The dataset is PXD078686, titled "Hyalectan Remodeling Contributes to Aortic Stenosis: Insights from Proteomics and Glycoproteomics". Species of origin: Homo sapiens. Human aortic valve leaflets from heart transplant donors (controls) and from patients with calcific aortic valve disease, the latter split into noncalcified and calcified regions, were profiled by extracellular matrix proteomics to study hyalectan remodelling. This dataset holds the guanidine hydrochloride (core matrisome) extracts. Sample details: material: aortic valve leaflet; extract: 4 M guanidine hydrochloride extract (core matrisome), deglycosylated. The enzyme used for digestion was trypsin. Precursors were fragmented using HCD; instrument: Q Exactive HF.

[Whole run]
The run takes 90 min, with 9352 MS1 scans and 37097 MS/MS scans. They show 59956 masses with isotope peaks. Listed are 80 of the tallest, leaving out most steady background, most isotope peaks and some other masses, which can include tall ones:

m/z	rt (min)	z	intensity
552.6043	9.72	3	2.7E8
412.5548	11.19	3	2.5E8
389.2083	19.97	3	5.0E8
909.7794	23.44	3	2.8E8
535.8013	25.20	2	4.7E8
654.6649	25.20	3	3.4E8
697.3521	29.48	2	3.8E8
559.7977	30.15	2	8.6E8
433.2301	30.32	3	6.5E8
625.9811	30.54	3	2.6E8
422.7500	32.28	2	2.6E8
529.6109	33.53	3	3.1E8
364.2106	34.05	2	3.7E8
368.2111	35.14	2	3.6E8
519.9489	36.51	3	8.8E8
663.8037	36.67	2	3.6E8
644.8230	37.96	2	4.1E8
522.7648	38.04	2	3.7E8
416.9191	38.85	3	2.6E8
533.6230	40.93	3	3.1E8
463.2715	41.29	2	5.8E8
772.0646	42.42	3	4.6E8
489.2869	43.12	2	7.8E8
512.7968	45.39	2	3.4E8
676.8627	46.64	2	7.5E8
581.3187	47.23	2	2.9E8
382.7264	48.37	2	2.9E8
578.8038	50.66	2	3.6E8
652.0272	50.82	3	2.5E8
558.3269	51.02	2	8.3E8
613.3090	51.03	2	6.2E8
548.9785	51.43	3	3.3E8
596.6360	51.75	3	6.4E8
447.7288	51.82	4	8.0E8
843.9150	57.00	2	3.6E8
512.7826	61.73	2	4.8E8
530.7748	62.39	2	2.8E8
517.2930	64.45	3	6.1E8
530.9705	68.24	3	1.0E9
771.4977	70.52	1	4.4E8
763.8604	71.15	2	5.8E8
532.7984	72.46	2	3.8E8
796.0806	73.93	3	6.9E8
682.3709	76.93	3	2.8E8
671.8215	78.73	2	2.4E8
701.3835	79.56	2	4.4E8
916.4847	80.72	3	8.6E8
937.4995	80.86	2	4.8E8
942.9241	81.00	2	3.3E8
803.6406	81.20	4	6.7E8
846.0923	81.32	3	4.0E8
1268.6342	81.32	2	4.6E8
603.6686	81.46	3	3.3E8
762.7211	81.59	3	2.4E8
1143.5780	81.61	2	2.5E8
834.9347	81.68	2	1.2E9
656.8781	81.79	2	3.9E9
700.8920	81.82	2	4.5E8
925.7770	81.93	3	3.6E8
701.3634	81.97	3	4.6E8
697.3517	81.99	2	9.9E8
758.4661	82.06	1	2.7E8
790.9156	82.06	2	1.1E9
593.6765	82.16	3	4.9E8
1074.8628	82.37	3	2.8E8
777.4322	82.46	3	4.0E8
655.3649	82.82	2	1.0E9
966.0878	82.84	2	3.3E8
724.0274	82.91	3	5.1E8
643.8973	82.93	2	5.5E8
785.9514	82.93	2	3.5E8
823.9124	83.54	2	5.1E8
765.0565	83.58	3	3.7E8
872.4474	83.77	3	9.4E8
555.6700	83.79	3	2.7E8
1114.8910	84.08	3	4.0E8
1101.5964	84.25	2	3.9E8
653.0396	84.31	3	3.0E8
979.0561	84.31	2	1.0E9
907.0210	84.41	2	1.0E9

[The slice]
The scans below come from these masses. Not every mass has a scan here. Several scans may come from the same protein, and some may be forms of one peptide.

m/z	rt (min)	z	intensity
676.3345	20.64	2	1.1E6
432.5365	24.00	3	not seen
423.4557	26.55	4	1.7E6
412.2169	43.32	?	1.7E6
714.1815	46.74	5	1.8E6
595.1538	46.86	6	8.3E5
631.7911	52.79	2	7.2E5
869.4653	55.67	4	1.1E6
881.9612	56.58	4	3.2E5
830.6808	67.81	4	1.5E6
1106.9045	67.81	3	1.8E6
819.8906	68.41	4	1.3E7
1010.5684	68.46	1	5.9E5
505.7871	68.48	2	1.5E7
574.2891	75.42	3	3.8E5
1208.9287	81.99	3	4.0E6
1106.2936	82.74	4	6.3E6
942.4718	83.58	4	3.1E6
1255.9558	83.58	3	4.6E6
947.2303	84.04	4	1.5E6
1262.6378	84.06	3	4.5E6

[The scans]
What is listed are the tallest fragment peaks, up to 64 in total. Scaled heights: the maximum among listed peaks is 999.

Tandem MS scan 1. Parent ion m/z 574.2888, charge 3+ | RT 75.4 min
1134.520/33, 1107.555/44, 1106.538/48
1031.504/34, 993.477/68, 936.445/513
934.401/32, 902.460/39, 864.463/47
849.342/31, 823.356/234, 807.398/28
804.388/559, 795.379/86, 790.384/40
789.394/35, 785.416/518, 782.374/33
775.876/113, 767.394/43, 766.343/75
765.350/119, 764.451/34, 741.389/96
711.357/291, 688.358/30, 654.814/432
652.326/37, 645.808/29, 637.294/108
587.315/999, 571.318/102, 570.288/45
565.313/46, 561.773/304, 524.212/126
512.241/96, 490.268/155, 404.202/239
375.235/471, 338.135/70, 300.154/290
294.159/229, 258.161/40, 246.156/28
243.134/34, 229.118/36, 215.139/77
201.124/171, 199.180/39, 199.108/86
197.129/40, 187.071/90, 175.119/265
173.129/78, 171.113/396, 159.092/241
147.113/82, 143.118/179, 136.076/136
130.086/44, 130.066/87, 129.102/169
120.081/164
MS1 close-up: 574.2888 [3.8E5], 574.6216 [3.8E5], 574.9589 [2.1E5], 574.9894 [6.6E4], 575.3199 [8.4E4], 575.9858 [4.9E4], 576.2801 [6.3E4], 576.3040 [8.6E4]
Leading candidate: LGELWVTDPTPDSLR and a sodium ion in place of a proton (+21.982 Da), position not fixed by the fragments
Conf.: 90%
From: Tenascin-X (TNXB, P22105)
Ions assigned:
| m/z | ion |
|---|---|
| 175.119 | y1 |
| 375.235 | y3 |
| 587.315 | y5 |
| 294.159 | y5++ |
| 688.358 | y6 |
| 785.416 | y7 |
| 512.241 | y9++ |
| 561.773 | y10++ |
| 654.814 | y11++ |
| 711.357 | y12++ |
| 775.876 | y13++ |
| 804.388 | y14++ |
| 171.113 | b2 |
| 300.154 | b3 |
| 936.445 | b8 |
| 570.288 | y5-NH3 |
| 645.808 | y11-H2O++ |
| 795.379 | y14-H2O++ |
| 143.118 | a2 |
| 173.129 | internal-VT-CO |
| 187.071 | internal-GE |
| 199.108 | internal-PT |
| 201.124 | internal-VT |
| 215.139 | internal-EL-CO |
| 243.134 | internal-EL |
| 338.135 | internal-VTD(na) |
| 524.212 | internal-WVTD(na) |
| 159.092 | W immonium |

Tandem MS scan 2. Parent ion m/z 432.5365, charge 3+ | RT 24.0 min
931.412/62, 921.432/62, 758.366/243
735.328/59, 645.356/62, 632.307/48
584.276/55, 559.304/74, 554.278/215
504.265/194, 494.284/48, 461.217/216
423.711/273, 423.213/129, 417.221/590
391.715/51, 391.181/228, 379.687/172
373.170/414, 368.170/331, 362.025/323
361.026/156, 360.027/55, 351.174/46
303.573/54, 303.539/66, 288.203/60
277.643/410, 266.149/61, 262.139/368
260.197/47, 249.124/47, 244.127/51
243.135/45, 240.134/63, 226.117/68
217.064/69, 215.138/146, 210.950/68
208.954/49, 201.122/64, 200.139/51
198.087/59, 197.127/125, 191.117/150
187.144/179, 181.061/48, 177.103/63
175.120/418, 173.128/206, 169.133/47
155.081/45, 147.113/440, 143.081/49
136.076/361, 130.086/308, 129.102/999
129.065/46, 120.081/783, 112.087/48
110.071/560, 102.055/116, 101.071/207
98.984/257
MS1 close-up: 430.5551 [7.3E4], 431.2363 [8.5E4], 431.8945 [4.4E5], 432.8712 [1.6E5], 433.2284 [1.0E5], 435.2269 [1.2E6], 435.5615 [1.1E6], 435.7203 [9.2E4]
Leading candidate: M(ox)NLYGFHGGQR
Conf.: 99%
From: Tenascin-X (TNXB, P22105)
Ions assigned:
| m/z | ion |
|---|---|
| 175.120 | y1 |
| 417.221 | y4 |
| 554.278 | y5 |
| 277.643 | y5++ |
| 351.174 | y6++ |
| 758.366 | y7 |
| 379.687 | y7++ |
| 921.432 | y8 |
| 461.217 | y8++ |
| 198.087 | b2-CH4SO |
| 101.071 | Q immonium |
| 110.071 | H immonium |
| 112.087 | R-NH3 immonium |
| 120.081 | F immonium |
| 136.076 | Y immonium |

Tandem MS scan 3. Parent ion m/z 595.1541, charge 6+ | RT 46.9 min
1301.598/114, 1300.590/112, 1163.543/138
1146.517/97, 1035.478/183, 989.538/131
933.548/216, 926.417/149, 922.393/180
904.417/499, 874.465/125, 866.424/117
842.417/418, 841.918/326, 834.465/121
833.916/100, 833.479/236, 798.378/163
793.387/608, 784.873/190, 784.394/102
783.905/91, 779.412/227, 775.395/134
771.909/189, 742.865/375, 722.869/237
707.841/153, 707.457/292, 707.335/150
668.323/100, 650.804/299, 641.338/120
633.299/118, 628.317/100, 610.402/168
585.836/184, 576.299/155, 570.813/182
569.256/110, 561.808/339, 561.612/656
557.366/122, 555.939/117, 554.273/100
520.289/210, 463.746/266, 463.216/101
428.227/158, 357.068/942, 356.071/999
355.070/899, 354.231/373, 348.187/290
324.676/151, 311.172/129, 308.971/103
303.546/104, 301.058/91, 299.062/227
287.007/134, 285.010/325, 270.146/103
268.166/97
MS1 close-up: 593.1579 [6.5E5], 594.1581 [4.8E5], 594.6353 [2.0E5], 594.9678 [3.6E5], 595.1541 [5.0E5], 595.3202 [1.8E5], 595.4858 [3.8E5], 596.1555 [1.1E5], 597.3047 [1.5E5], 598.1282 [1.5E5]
Leading candidate: HVGPVHVEALTVPEEEKPSEPPTATPEPPIKPR with an M+1 precursor
Conf.: 60%
Competing matches: none of these (confidence 40%)
From: Tenascin-X (TNXB, P22105), if the peptide is right
Ions assigned:
| m/z | ion |
|---|---|
| 610.402 | y5 |
| 707.457 | y6 |
| 354.231 | y6++ |
| 933.548 | y8 |
| 428.227 | b8++ |
| 463.746 | b9++ |
| 520.289 | b10++ |
| 570.813 | b11++ |
| 561.808 | b11-H2O++ |

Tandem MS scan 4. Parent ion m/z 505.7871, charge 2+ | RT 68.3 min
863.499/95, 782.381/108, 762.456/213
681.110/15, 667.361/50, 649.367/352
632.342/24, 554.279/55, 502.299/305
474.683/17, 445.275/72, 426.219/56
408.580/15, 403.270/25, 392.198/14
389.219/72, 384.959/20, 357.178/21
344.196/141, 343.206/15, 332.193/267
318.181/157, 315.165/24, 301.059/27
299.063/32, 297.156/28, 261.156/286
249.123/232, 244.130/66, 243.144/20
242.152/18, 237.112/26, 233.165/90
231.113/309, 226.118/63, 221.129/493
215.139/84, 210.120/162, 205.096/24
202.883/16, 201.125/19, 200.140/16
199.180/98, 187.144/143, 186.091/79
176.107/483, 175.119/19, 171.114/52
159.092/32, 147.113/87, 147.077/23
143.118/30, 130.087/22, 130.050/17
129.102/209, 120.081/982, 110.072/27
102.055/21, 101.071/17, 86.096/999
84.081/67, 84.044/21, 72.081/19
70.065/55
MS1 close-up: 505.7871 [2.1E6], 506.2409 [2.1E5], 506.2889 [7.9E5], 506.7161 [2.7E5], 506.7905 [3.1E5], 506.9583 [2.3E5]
Leading candidate: FTLFGIANK
Conf.: 99%
From: Tenascin-X (TNXB, P22105)
Ions assigned:
| m/z | ion |
|---|---|
| 147.113 | y1 |
| 261.156 | y2 |
| 332.193 | y3 |
| 445.275 | y4 |
| 502.299 | y5 |
| 649.367 | y6 |
| 762.456 | y7 |
| 863.499 | y8 |
| 249.123 | b2 |
| 129.102 | y1-H2O |
| 130.087 | y1-NH3 |
| 243.144 | y2-H2O |
| 244.130 | y2-NH3 |
| 315.165 | y3-NH3 |
| 632.342 | y6-NH3 |
| 231.113 | b2-H2O |
| 344.196 | b3-H2O |
| 221.129 | a2 |
| 143.118 | internal-GI-CO |
| 171.114 | internal-GI |
| 187.144 | internal-TL-CO |
| 205.096 | internal-FG |
| 215.139 | internal-TL |
| 242.152 | internal-GIA |
| 318.181 | internal-LFG |
| 389.219 | internal-FGIA |
| 84.081 | K-NH3 immonium |
| 86.096 | L/I immonium |
| 120.081 | F immonium |

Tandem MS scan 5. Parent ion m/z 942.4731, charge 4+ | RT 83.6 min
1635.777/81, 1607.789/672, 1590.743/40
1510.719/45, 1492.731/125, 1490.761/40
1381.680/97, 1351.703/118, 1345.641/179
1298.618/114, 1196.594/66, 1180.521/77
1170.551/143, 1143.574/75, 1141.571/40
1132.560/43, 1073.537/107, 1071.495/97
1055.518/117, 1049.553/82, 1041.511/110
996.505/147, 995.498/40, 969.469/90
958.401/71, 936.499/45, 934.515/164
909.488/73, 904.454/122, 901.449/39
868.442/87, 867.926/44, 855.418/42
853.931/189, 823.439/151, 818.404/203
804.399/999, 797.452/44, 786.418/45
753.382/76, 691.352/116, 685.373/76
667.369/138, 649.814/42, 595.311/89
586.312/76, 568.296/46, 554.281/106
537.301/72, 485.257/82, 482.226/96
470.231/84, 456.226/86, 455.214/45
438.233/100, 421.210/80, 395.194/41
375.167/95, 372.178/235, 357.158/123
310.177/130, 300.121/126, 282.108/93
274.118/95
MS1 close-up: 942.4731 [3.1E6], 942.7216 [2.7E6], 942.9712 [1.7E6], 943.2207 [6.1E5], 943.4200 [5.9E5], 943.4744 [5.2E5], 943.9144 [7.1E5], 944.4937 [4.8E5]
Leading candidate: LEELTVTDATPDSLSLSWTVPEGQFDHFLVQYK with an M+1 precursor
Conf.: 99%
From: Tenascin-X (TNXB, P22105)
Ions assigned:
| m/z | ion |
|---|---|
| 310.177 | y2 |
| 438.233 | y3 |
| 537.301 | y4 |
| 797.452 | y6 |
| 934.515 | y7 |
| 1049.553 | y8 |
| 1196.594 | y9 |
| 1381.680 | y11 |
| 691.352 | y11++ |
| 1510.719 | y12 |
| 1607.789 | y13 |
| 804.399 | y13++ |
| 853.931 | y14++ |
| 904.454 | y15++ |
| 1298.618 | y22++ |
| 372.178 | b3 |
| 485.257 | b4 |
| 586.312 | b5 |
| 685.373 | b6 |
| 786.418 | b7 |
| 901.449 | b8 |
| 1073.537 | b10 |
| 421.210 | y3-NH3 |
| 1492.731 | y12-H2O |
| 1590.743 | y13-NH3 |
| 1132.560 | y19-NH3++ |
| 568.296 | b5-H2O |
| 667.369 | b6-H2O |
| 1055.518 | b10-H2O |
| 274.118 | internal-SW |
| 282.108 | internal-PDS-H2O |
| 300.121 | internal-PDS |
| 357.158 | internal-SWT-H2O |
| 375.167 | internal-SWT |

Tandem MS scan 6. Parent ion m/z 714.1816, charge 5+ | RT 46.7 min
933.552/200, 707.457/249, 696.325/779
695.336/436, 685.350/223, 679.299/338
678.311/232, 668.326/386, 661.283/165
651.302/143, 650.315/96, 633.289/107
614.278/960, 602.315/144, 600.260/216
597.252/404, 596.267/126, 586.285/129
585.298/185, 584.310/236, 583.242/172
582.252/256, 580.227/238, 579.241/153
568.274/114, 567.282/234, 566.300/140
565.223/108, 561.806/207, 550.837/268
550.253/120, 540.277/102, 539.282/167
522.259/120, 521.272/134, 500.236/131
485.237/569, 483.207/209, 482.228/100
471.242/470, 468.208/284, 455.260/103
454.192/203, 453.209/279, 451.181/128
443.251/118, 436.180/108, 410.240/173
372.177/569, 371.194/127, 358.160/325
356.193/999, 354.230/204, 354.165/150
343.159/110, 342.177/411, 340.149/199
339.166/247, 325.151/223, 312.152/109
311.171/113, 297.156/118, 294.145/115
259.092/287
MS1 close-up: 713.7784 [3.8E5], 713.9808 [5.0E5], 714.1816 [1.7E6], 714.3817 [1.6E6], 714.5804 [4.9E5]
Leading candidate: no peptide assigned

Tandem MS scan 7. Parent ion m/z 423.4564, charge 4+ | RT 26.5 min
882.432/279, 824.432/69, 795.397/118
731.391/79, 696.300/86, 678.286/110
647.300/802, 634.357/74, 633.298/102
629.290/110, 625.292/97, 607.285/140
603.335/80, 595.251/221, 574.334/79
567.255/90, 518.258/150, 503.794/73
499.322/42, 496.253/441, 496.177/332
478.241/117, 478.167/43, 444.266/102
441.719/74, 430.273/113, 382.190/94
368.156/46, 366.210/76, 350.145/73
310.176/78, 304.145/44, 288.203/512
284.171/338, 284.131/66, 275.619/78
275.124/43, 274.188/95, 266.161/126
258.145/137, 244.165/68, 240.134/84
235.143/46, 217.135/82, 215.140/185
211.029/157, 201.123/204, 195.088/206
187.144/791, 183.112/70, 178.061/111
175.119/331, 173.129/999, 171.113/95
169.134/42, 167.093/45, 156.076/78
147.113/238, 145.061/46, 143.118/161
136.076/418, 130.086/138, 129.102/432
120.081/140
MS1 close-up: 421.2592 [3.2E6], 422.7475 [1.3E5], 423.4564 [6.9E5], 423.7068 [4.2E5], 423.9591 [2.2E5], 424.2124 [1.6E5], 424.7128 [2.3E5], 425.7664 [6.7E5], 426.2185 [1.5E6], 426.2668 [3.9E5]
Leading candidate: GHEDGVTISGLEPDHK
Conf.: 99%
From: Tenascin-X (TNXB, P22105)
Ions assigned:
| m/z | ion |
|---|---|
| 147.113 | y1 |
| 284.171 | y2 |
| 496.253 | y4 |
| 625.292 | y5 |
| 795.397 | y7 |
| 882.432 | y8 |
| 441.719 | y8++ |
| 195.088 | b2 |
| 496.177 | b5 |
| 595.251 | b6 |
| 696.300 | b7 |
| 129.102 | y1-H2O |
| 130.086 | y1-NH3 |
| 266.161 | y2-H2O |
| 478.241 | y4-H2O |
| 607.285 | y5-H2O |
| 304.145 | y5-H2O++ |
| 478.167 | b5-H2O |
| 678.286 | b7-H2O |
| 167.093 | a2 |
| 567.255 | a6 |
| 240.134 | internal-GVT-H2O |
| 258.145 | internal-GVT |
| 350.145 | internal-PDH |

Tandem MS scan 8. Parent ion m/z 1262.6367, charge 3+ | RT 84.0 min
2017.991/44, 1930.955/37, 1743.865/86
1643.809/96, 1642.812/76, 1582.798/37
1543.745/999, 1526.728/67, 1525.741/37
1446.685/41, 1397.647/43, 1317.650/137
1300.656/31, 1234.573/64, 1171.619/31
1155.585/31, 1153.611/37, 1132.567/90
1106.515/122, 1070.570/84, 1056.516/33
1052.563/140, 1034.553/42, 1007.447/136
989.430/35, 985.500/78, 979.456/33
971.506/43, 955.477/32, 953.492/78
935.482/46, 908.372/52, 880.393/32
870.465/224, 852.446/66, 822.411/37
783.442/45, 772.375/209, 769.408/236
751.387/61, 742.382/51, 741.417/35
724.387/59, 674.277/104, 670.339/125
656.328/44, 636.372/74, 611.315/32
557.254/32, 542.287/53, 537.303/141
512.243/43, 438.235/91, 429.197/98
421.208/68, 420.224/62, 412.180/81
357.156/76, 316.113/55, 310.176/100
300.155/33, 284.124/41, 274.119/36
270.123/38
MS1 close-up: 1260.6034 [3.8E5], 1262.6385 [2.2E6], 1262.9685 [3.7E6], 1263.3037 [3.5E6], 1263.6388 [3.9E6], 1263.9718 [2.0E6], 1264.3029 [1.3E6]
Leading candidate: LGEELQVTTVTQNSVGLSWTVPEGQFDSFVVQYK
Conf.: 99%
From: Tenascin-X (TNXB, P22105)
Ions assigned:
| m/z | ion |
|---|---|
| 310.176 | y2 |
| 438.235 | y3 |
| 537.303 | y4 |
| 636.372 | y5 |
| 783.442 | y6 |
| 985.500 | y8 |
| 1132.567 | y9 |
| 1317.650 | y11 |
| 1446.685 | y12 |
| 1543.745 | y13 |
| 772.375 | y13++ |
| 1642.812 | y14 |
| 1743.865 | y15 |
| 300.155 | b3 |
| 429.197 | b4 |
| 542.287 | b5 |
| 670.339 | b6 |
| 769.408 | b7 |
| 870.465 | b8 |
| 971.506 | b9 |
| 1070.570 | b10 |
| 1171.619 | b11 |
| 420.224 | y3-H2O |
| 421.208 | y3-NH3 |
| 1525.741 | y13-H2O |
| 1526.728 | y13-NH3 |
| 1056.516 | y18-H2O++ |
| 852.446 | b8-H2O |
| 953.492 | b9-H2O |
| 1052.563 | b10-H2O |
| 1153.611 | b11-H2O |
| 1582.798 | b15-NH3 |
| 741.417 | a7 |
| 274.119 | internal-SW |
| 284.124 | internal-PEG |
| 316.113 | internal-GEE |
| 412.180 | internal-PEGQ |
| 674.277 | internal-PEGQFD |
| 1643.809 | y14 isotope |

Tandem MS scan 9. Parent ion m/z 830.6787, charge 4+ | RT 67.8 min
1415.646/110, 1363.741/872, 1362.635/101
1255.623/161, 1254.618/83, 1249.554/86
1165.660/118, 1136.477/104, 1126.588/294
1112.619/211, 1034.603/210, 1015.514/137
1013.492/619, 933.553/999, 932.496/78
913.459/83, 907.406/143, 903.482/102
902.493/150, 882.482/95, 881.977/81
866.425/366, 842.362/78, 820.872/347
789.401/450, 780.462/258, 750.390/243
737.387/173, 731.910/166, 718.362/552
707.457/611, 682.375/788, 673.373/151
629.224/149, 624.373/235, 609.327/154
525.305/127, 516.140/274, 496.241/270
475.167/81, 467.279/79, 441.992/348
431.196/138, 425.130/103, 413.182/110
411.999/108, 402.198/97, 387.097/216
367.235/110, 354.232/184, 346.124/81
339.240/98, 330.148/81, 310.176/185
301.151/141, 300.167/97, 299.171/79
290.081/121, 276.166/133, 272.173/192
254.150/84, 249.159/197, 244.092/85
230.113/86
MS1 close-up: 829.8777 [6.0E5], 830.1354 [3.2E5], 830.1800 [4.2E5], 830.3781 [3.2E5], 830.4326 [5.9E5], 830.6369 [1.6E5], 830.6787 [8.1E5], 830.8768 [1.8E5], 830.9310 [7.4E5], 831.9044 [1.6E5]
Leading candidate: LGPVSAVGVTEDEAETTQAVPTMTPEPPIKPR with an M+2 precursor
Conf.: 90%
From: Tenascin-X (TNXB, P22105)
Ions assigned:
| m/z | ion |
|---|---|
| 272.173 | y2 |
| 707.457 | y6 |
| 354.232 | y6++ |
| 933.553 | y8 |
| 467.279 | y8++ |
| 1034.603 | y9 |
| 1363.741 | y12 |
| 682.375 | y12++ |
| 731.910 | y13++ |
| 881.977 | y16++ |
| 932.496 | y17++ |
| 367.235 | b4 |
| 525.305 | b6 |
| 624.373 | b7 |
| 780.462 | b9 |
| 1254.618 | b13 |
| 673.373 | y12-H2O++ |
| 339.240 | a4 |
| 254.150 | internal-GPV |
| 299.171 | internal-QAV |
| 301.151 | internal-TQA |
| 330.148 | internal-PTM |
| 346.124 | internal-TED |
| 402.198 | internal-TTQA |
| 431.196 | internal-PTMT |
| 475.167 | internal-TEDE |
| 882.482 | y16++ isotope |
| 1255.623 | b13 isotope |

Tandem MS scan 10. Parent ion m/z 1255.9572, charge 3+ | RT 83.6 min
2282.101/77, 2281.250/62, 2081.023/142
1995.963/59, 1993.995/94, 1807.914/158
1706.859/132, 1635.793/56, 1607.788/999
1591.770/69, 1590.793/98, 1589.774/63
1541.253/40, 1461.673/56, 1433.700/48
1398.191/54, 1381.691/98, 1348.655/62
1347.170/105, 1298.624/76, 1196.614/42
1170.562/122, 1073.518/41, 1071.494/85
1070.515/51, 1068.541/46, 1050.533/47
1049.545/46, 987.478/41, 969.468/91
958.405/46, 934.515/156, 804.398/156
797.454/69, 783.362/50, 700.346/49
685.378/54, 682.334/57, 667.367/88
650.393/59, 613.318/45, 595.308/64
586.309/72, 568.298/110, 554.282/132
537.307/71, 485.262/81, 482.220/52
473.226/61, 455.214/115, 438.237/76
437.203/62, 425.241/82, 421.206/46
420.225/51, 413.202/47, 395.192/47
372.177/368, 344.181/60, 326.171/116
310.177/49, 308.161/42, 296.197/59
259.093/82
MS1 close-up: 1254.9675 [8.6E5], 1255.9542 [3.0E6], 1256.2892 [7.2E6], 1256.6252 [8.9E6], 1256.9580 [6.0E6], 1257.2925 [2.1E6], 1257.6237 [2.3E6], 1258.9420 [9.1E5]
Leading candidate: LEELTVTDATPDSLSLSWTVPEGQFDHFLVQYK
Conf.: 99%
From: Tenascin-X (TNXB, P22105)
Ions assigned:
| m/z | ion |
|---|---|
| 310.177 | y2 |
| 438.237 | y3 |
| 537.307 | y4 |
| 650.393 | y5 |
| 797.454 | y6 |
| 934.515 | y7 |
| 1049.545 | y8 |
| 1196.614 | y9 |
| 1381.691 | y11 |
| 1607.788 | y13 |
| 804.398 | y13++ |
| 1706.859 | y14 |
| 1807.914 | y15 |
| 1993.995 | y16 |
| 2081.023 | y17 |
| 1347.170 | y23++ |
| 1541.253 | y27++ |
| 1590.793 | y28++ |
| 372.177 | b3 |
| 485.262 | b4 |
| 586.309 | b5 |
| 685.378 | b6 |
| 420.225 | y3-H2O |
| 421.206 | y3-NH3 |
| 1589.774 | y13-H2O |
| 568.298 | b5-H2O |
| 667.367 | b6-H2O |
| 344.181 | a3 |
| 259.093 | internal-EE |
| 308.161 | internal-VPE-H2O |
| 326.171 | internal-VPE |
| 413.202 | internal-PDSL |
| 473.226 | internal-EELT |
| 613.318 | internal-PDSLSL |

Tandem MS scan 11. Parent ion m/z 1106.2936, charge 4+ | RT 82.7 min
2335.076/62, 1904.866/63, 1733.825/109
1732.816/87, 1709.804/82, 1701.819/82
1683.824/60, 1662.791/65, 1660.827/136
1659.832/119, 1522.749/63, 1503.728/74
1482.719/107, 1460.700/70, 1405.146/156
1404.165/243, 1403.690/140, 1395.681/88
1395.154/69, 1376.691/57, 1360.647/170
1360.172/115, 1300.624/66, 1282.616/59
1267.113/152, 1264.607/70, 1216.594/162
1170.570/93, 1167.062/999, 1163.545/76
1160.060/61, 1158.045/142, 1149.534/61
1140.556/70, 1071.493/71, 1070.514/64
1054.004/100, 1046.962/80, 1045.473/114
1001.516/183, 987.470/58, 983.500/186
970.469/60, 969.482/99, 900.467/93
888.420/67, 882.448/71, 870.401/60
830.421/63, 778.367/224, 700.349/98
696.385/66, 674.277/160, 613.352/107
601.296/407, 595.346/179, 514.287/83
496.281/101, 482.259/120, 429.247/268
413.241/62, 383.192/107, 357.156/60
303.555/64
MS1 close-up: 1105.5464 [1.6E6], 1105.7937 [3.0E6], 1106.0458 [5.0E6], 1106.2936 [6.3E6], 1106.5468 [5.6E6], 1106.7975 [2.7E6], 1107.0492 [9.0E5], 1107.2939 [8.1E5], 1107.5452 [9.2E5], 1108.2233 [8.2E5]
Leading candidate: unassigned

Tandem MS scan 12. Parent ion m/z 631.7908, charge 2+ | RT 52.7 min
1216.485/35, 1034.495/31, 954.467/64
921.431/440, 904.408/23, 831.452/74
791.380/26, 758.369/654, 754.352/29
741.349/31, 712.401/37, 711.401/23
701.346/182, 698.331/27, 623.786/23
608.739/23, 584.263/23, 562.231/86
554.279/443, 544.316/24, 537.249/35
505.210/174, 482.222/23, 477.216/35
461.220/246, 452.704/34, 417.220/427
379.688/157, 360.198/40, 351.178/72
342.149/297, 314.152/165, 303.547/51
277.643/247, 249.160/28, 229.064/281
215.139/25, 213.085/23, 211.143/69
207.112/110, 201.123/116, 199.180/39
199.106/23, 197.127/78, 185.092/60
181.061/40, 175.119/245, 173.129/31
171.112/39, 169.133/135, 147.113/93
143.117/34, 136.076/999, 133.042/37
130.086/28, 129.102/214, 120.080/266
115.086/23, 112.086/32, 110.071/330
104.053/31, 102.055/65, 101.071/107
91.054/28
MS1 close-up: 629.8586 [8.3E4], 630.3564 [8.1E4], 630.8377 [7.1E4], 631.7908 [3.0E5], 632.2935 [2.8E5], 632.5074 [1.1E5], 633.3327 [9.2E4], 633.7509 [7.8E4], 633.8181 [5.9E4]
Against scan 2, the neutral mass is about 33.02 Da lighter. Recurring here: scan 2's y4, y5, y5++, y6++, y7, y7++, y8 and y8++.
Leading candidate: MN(-nh3)LYGFHGGQR
Conf.: 75%
Competing matches: none of these (confidence 25%)
From: Tenascin-X (TNXB, P22105), if the peptide is right
Ions assigned:
| m/z | ion |
|---|---|
| 175.119 | y1 |
| 360.198 | y3 |
| 417.220 | y4 |
| 554.279 | y5 |
| 277.643 | y5++ |
| 701.346 | y6 |
| 351.178 | y6++ |
| 758.369 | y7 |
| 379.688 | y7++ |
| 921.431 | y8 |
| 461.220 | y8++ |
| 229.064 | b2 |
| 342.149 | b3 |
| 505.210 | b4 |
| 562.231 | b5 |
| 537.249 | y5-NH3 |
| 741.349 | y7-NH3 |
| 904.408 | y8-NH3 |
| 452.704 | y8-NH3++ |
| 314.152 | a3 |
| 477.216 | a4 |
| 101.071 | Q immonium |
| 104.053 | M immonium |
| 110.071 | H immonium |
| 112.086 | R-NH3 immonium |
| 120.080 | F immonium |
| 136.076 | Y immonium |

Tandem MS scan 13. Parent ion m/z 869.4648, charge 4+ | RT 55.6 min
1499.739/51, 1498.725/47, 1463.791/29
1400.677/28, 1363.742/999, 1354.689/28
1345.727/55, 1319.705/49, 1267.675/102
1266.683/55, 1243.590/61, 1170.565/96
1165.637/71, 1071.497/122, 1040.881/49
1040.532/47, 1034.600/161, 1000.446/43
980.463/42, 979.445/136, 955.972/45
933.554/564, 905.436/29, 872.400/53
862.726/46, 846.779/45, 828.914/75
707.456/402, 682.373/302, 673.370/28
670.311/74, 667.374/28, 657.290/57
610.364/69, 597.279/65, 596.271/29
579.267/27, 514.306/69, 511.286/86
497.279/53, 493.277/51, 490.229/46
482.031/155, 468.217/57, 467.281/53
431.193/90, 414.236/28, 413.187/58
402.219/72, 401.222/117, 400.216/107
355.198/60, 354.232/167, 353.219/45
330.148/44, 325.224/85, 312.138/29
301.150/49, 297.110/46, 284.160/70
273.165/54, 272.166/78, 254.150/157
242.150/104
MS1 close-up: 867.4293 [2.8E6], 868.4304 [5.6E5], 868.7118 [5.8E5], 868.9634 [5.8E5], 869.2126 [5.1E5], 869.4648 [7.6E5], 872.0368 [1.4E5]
Leading candidate: RLGPVSAVGVTEDEAETTQAVPTMTPEPPIKPR with an M+1 precursor
Conf.: 85%
Competing matches: none of these (confidence 15%)
From: Tenascin-X (TNXB, P22105)
Ions assigned:
| m/z | ion |
|---|---|
| 707.456 | y6 |
| 354.232 | y6++ |
| 933.554 | y8 |
| 467.281 | y8++ |
| 1034.600 | y9 |
| 1165.637 | y10 |
| 1266.683 | y11 |
| 1363.742 | y12 |
| 682.373 | y12++ |
| 610.364 | b6 |
| 1345.727 | y12-H2O |
| 673.370 | y12-H2O++ |
| 254.150 | internal-GPV |
| 284.160 | internal-PVS |
| 301.150 | internal-TQA |
| 312.138 | internal-PTM-H2O |
| 330.148 | internal-PTM |
| 355.198 | internal-PVSA |
| 400.216 | internal-TQAV |
| 431.193 | internal-PTMT |
| 511.286 | internal-PVSAVG |
| 657.290 | internal-PTMTPE |

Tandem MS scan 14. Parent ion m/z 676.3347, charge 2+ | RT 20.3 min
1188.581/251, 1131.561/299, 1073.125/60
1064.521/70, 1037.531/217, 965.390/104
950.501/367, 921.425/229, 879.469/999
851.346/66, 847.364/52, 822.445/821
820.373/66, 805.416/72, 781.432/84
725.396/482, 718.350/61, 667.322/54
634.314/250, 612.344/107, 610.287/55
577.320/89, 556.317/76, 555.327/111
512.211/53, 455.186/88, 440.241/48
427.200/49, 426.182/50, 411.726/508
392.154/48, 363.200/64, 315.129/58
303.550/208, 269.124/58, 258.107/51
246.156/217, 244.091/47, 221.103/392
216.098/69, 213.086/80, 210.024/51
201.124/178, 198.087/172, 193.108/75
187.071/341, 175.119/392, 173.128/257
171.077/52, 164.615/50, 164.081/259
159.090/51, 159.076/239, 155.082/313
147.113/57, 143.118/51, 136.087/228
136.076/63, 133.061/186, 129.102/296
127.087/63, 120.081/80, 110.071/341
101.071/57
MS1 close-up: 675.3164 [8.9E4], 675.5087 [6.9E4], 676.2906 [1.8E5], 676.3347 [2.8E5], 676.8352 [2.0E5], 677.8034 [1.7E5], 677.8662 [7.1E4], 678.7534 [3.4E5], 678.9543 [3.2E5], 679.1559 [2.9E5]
Leading candidate: (+26)-HGPLTADGTTEAR
Conf.: 85%
Competing matches: none of these (confidence 15%)
From: Tenascin-X (TNXB, P22105)
Ions assigned:
| m/z | ion |
|---|---|
| 175.119 | y1 |
| 246.156 | y2 |
| 634.314 | y6 |
| 820.373 | y8 |
| 921.425 | y9 |
| 1131.561 | y11 |
| 1188.581 | y12 |
| 164.081 | b1 |
| 221.103 | b2 |
| 718.350 | b7 |
| 136.087 | a1 |
| 193.108 | a2 |
| 667.322 | parent-H2O++ |
| 244.091 | internal-ADG |
| 110.071 | H immonium |

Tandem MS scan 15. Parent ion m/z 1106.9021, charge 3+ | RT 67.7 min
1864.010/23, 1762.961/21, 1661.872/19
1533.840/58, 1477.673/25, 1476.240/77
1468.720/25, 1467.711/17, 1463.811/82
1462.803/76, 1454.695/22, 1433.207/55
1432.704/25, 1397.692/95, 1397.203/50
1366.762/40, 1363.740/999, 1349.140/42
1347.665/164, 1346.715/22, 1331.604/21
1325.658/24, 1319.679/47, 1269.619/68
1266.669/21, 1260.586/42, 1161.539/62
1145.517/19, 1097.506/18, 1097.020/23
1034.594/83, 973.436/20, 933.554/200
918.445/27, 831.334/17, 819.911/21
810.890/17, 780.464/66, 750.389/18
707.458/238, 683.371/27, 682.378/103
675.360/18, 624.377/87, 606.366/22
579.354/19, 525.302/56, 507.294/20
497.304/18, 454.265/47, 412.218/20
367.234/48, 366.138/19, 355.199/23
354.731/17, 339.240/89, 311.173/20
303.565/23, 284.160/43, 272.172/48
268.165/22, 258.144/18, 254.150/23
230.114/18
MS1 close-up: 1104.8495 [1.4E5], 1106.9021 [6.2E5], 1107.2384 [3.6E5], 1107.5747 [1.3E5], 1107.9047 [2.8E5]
Leading candidate: LGPVSAVGVTEDEAETTQAVPTMTPEPPIKPR with an M+1 precursor
Conf.: 99%
From: Tenascin-X (TNXB, P22105)
Ions assigned:
| m/z | ion |
|---|---|
| 272.172 | y2 |
| 707.458 | y6 |
| 933.554 | y8 |
| 1034.594 | y9 |
| 1266.669 | y11 |
| 1363.740 | y12 |
| 682.378 | y12++ |
| 1462.803 | y13 |
| 1533.840 | y14 |
| 1661.872 | y15 |
| 1762.961 | y16 |
| 1864.010 | y17 |
| 1269.619 | y23++ |
| 1347.665 | y25++ |
| 1397.203 | y26++ |
| 1432.704 | y27++ |
| 1476.240 | y28++ |
| 268.165 | b3 |
| 367.234 | b4 |
| 454.265 | b5 |
| 525.302 | b6 |
| 624.377 | b7 |
| 780.464 | b9 |
| 1325.658 | b14 |
| 1454.695 | b15 |
| 1346.715 | y12-NH3 |
| 1467.711 | y28-NH3++ |
| 507.294 | b6-H2O |
| 606.366 | b7-H2O |
| 339.240 | a4 |
| 230.114 | internal-TQ |
| 254.150 | internal-GPV |
| 258.144 | internal-VSA |
| 284.160 | internal-PVS |
| 355.199 | internal-PVSA |
| 1433.207 | y27++ isotope |
| 1463.811 | y13 isotope |

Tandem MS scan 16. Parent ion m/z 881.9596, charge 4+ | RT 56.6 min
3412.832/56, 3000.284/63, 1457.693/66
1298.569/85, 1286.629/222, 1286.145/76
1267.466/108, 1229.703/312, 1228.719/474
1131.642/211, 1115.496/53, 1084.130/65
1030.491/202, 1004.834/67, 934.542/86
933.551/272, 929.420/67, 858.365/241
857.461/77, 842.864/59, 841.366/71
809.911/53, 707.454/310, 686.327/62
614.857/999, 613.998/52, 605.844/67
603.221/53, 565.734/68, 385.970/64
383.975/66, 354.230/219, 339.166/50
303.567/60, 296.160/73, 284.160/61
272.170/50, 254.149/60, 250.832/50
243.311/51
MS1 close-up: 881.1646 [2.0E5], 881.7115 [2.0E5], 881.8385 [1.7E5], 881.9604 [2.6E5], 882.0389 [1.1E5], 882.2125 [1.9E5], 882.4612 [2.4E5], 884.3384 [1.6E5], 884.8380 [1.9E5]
Leading candidate: VGPVSAVGLTAPGKDEEMAPASTEPPTPEPPIKPR with an M+2 precursor
Conf.: 90%
From: Tenascin-X (TNXB, P22105)
Ions assigned:
| m/z | ion |
|---|---|
| 272.170 | y2 |
| 707.454 | y6 |
| 354.230 | y6++ |
| 933.551 | y8 |
| 1131.642 | y10 |
| 1228.719 | y11 |
| 614.857 | y11++ |
| 857.461 | y16++ |
| 1286.145 | y24++ |
| 1004.834 | y29+++ |
| 254.149 | b3 |
| 605.844 | y11-H2O++ |
| 934.542 | b11-H2O |
| 1286.629 | b27-H2O++ |
| 284.160 | internal-PVS |
| 296.160 | internal-PPT |

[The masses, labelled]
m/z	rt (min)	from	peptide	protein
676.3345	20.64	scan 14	(+26)-HGPLTADGTTEAR	TNXB
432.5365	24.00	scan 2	M(ox)NLYGFHGGQR	TNXB
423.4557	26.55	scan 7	GHEDGVTISGLEPDHK	TNXB
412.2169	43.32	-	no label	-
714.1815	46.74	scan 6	no label	-
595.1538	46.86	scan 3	HVGPVHVEALTVPEEEKPSEPPTATPEPPIKPR with an M+1 precursor (uncertain)	TNXB, if the peptide is right
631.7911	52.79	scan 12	MN(-nh3)LYGFHGGQR (uncertain)	TNXB, if the peptide is right
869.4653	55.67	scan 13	RLGPVSAVGVTEDEAETTQAVPTMTPEPPIKPR with an M+1 precursor	TNXB
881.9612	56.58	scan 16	VGPVSAVGLTAPGKDEEMAPASTEPPTPEPPIKPR with an M+2 precursor	TNXB
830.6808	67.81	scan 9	LGPVSAVGVTEDEAETTQAVPTMTPEPPIKPR with an M+2 precursor	TNXB
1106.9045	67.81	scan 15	LGPVSAVGVTEDEAETTQAVPTMTPEPPIKPR with an M+1 precursor	TNXB
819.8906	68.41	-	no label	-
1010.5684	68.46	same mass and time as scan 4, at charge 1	FTLFGIANK	TNXB
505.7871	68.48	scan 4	FTLFGIANK	TNXB
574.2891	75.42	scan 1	LGELWVTDPTPDSLR plus a sodium ion in place of a proton (+21.982 Da), site not determined	TNXB
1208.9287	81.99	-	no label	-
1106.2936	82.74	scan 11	no label	-
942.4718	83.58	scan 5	LEELTVTDATPDSLSLSWTVPEGQFDHFLVQYK with an M+1 precursor	TNXB
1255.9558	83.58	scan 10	LEELTVTDATPDSLSLSWTVPEGQFDHFLVQYK	TNXB
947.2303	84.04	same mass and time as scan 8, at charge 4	LGEELQVTTVTQNSVGLSWTVPEGQFDSFVVQYK	TNXB
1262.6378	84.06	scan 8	LGEELQVTTVTQNSVGLSWTVPEGQFDSFVVQYK	TNXB

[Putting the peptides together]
- Scans 1, 2, 4, 5, 7, 8, 9, 10, 13, 14, 15 and 16: 10 peptides of Tenascin-X (TNXB, P22105). These scans cover residues 1225-1233, 1677-1691, 1750-1762, 1778-1811, 2053-2063, 2242-2257, 2271-2338 and 2598-2630 of its 4244 residues. Scans 3 and 12 may belong here too.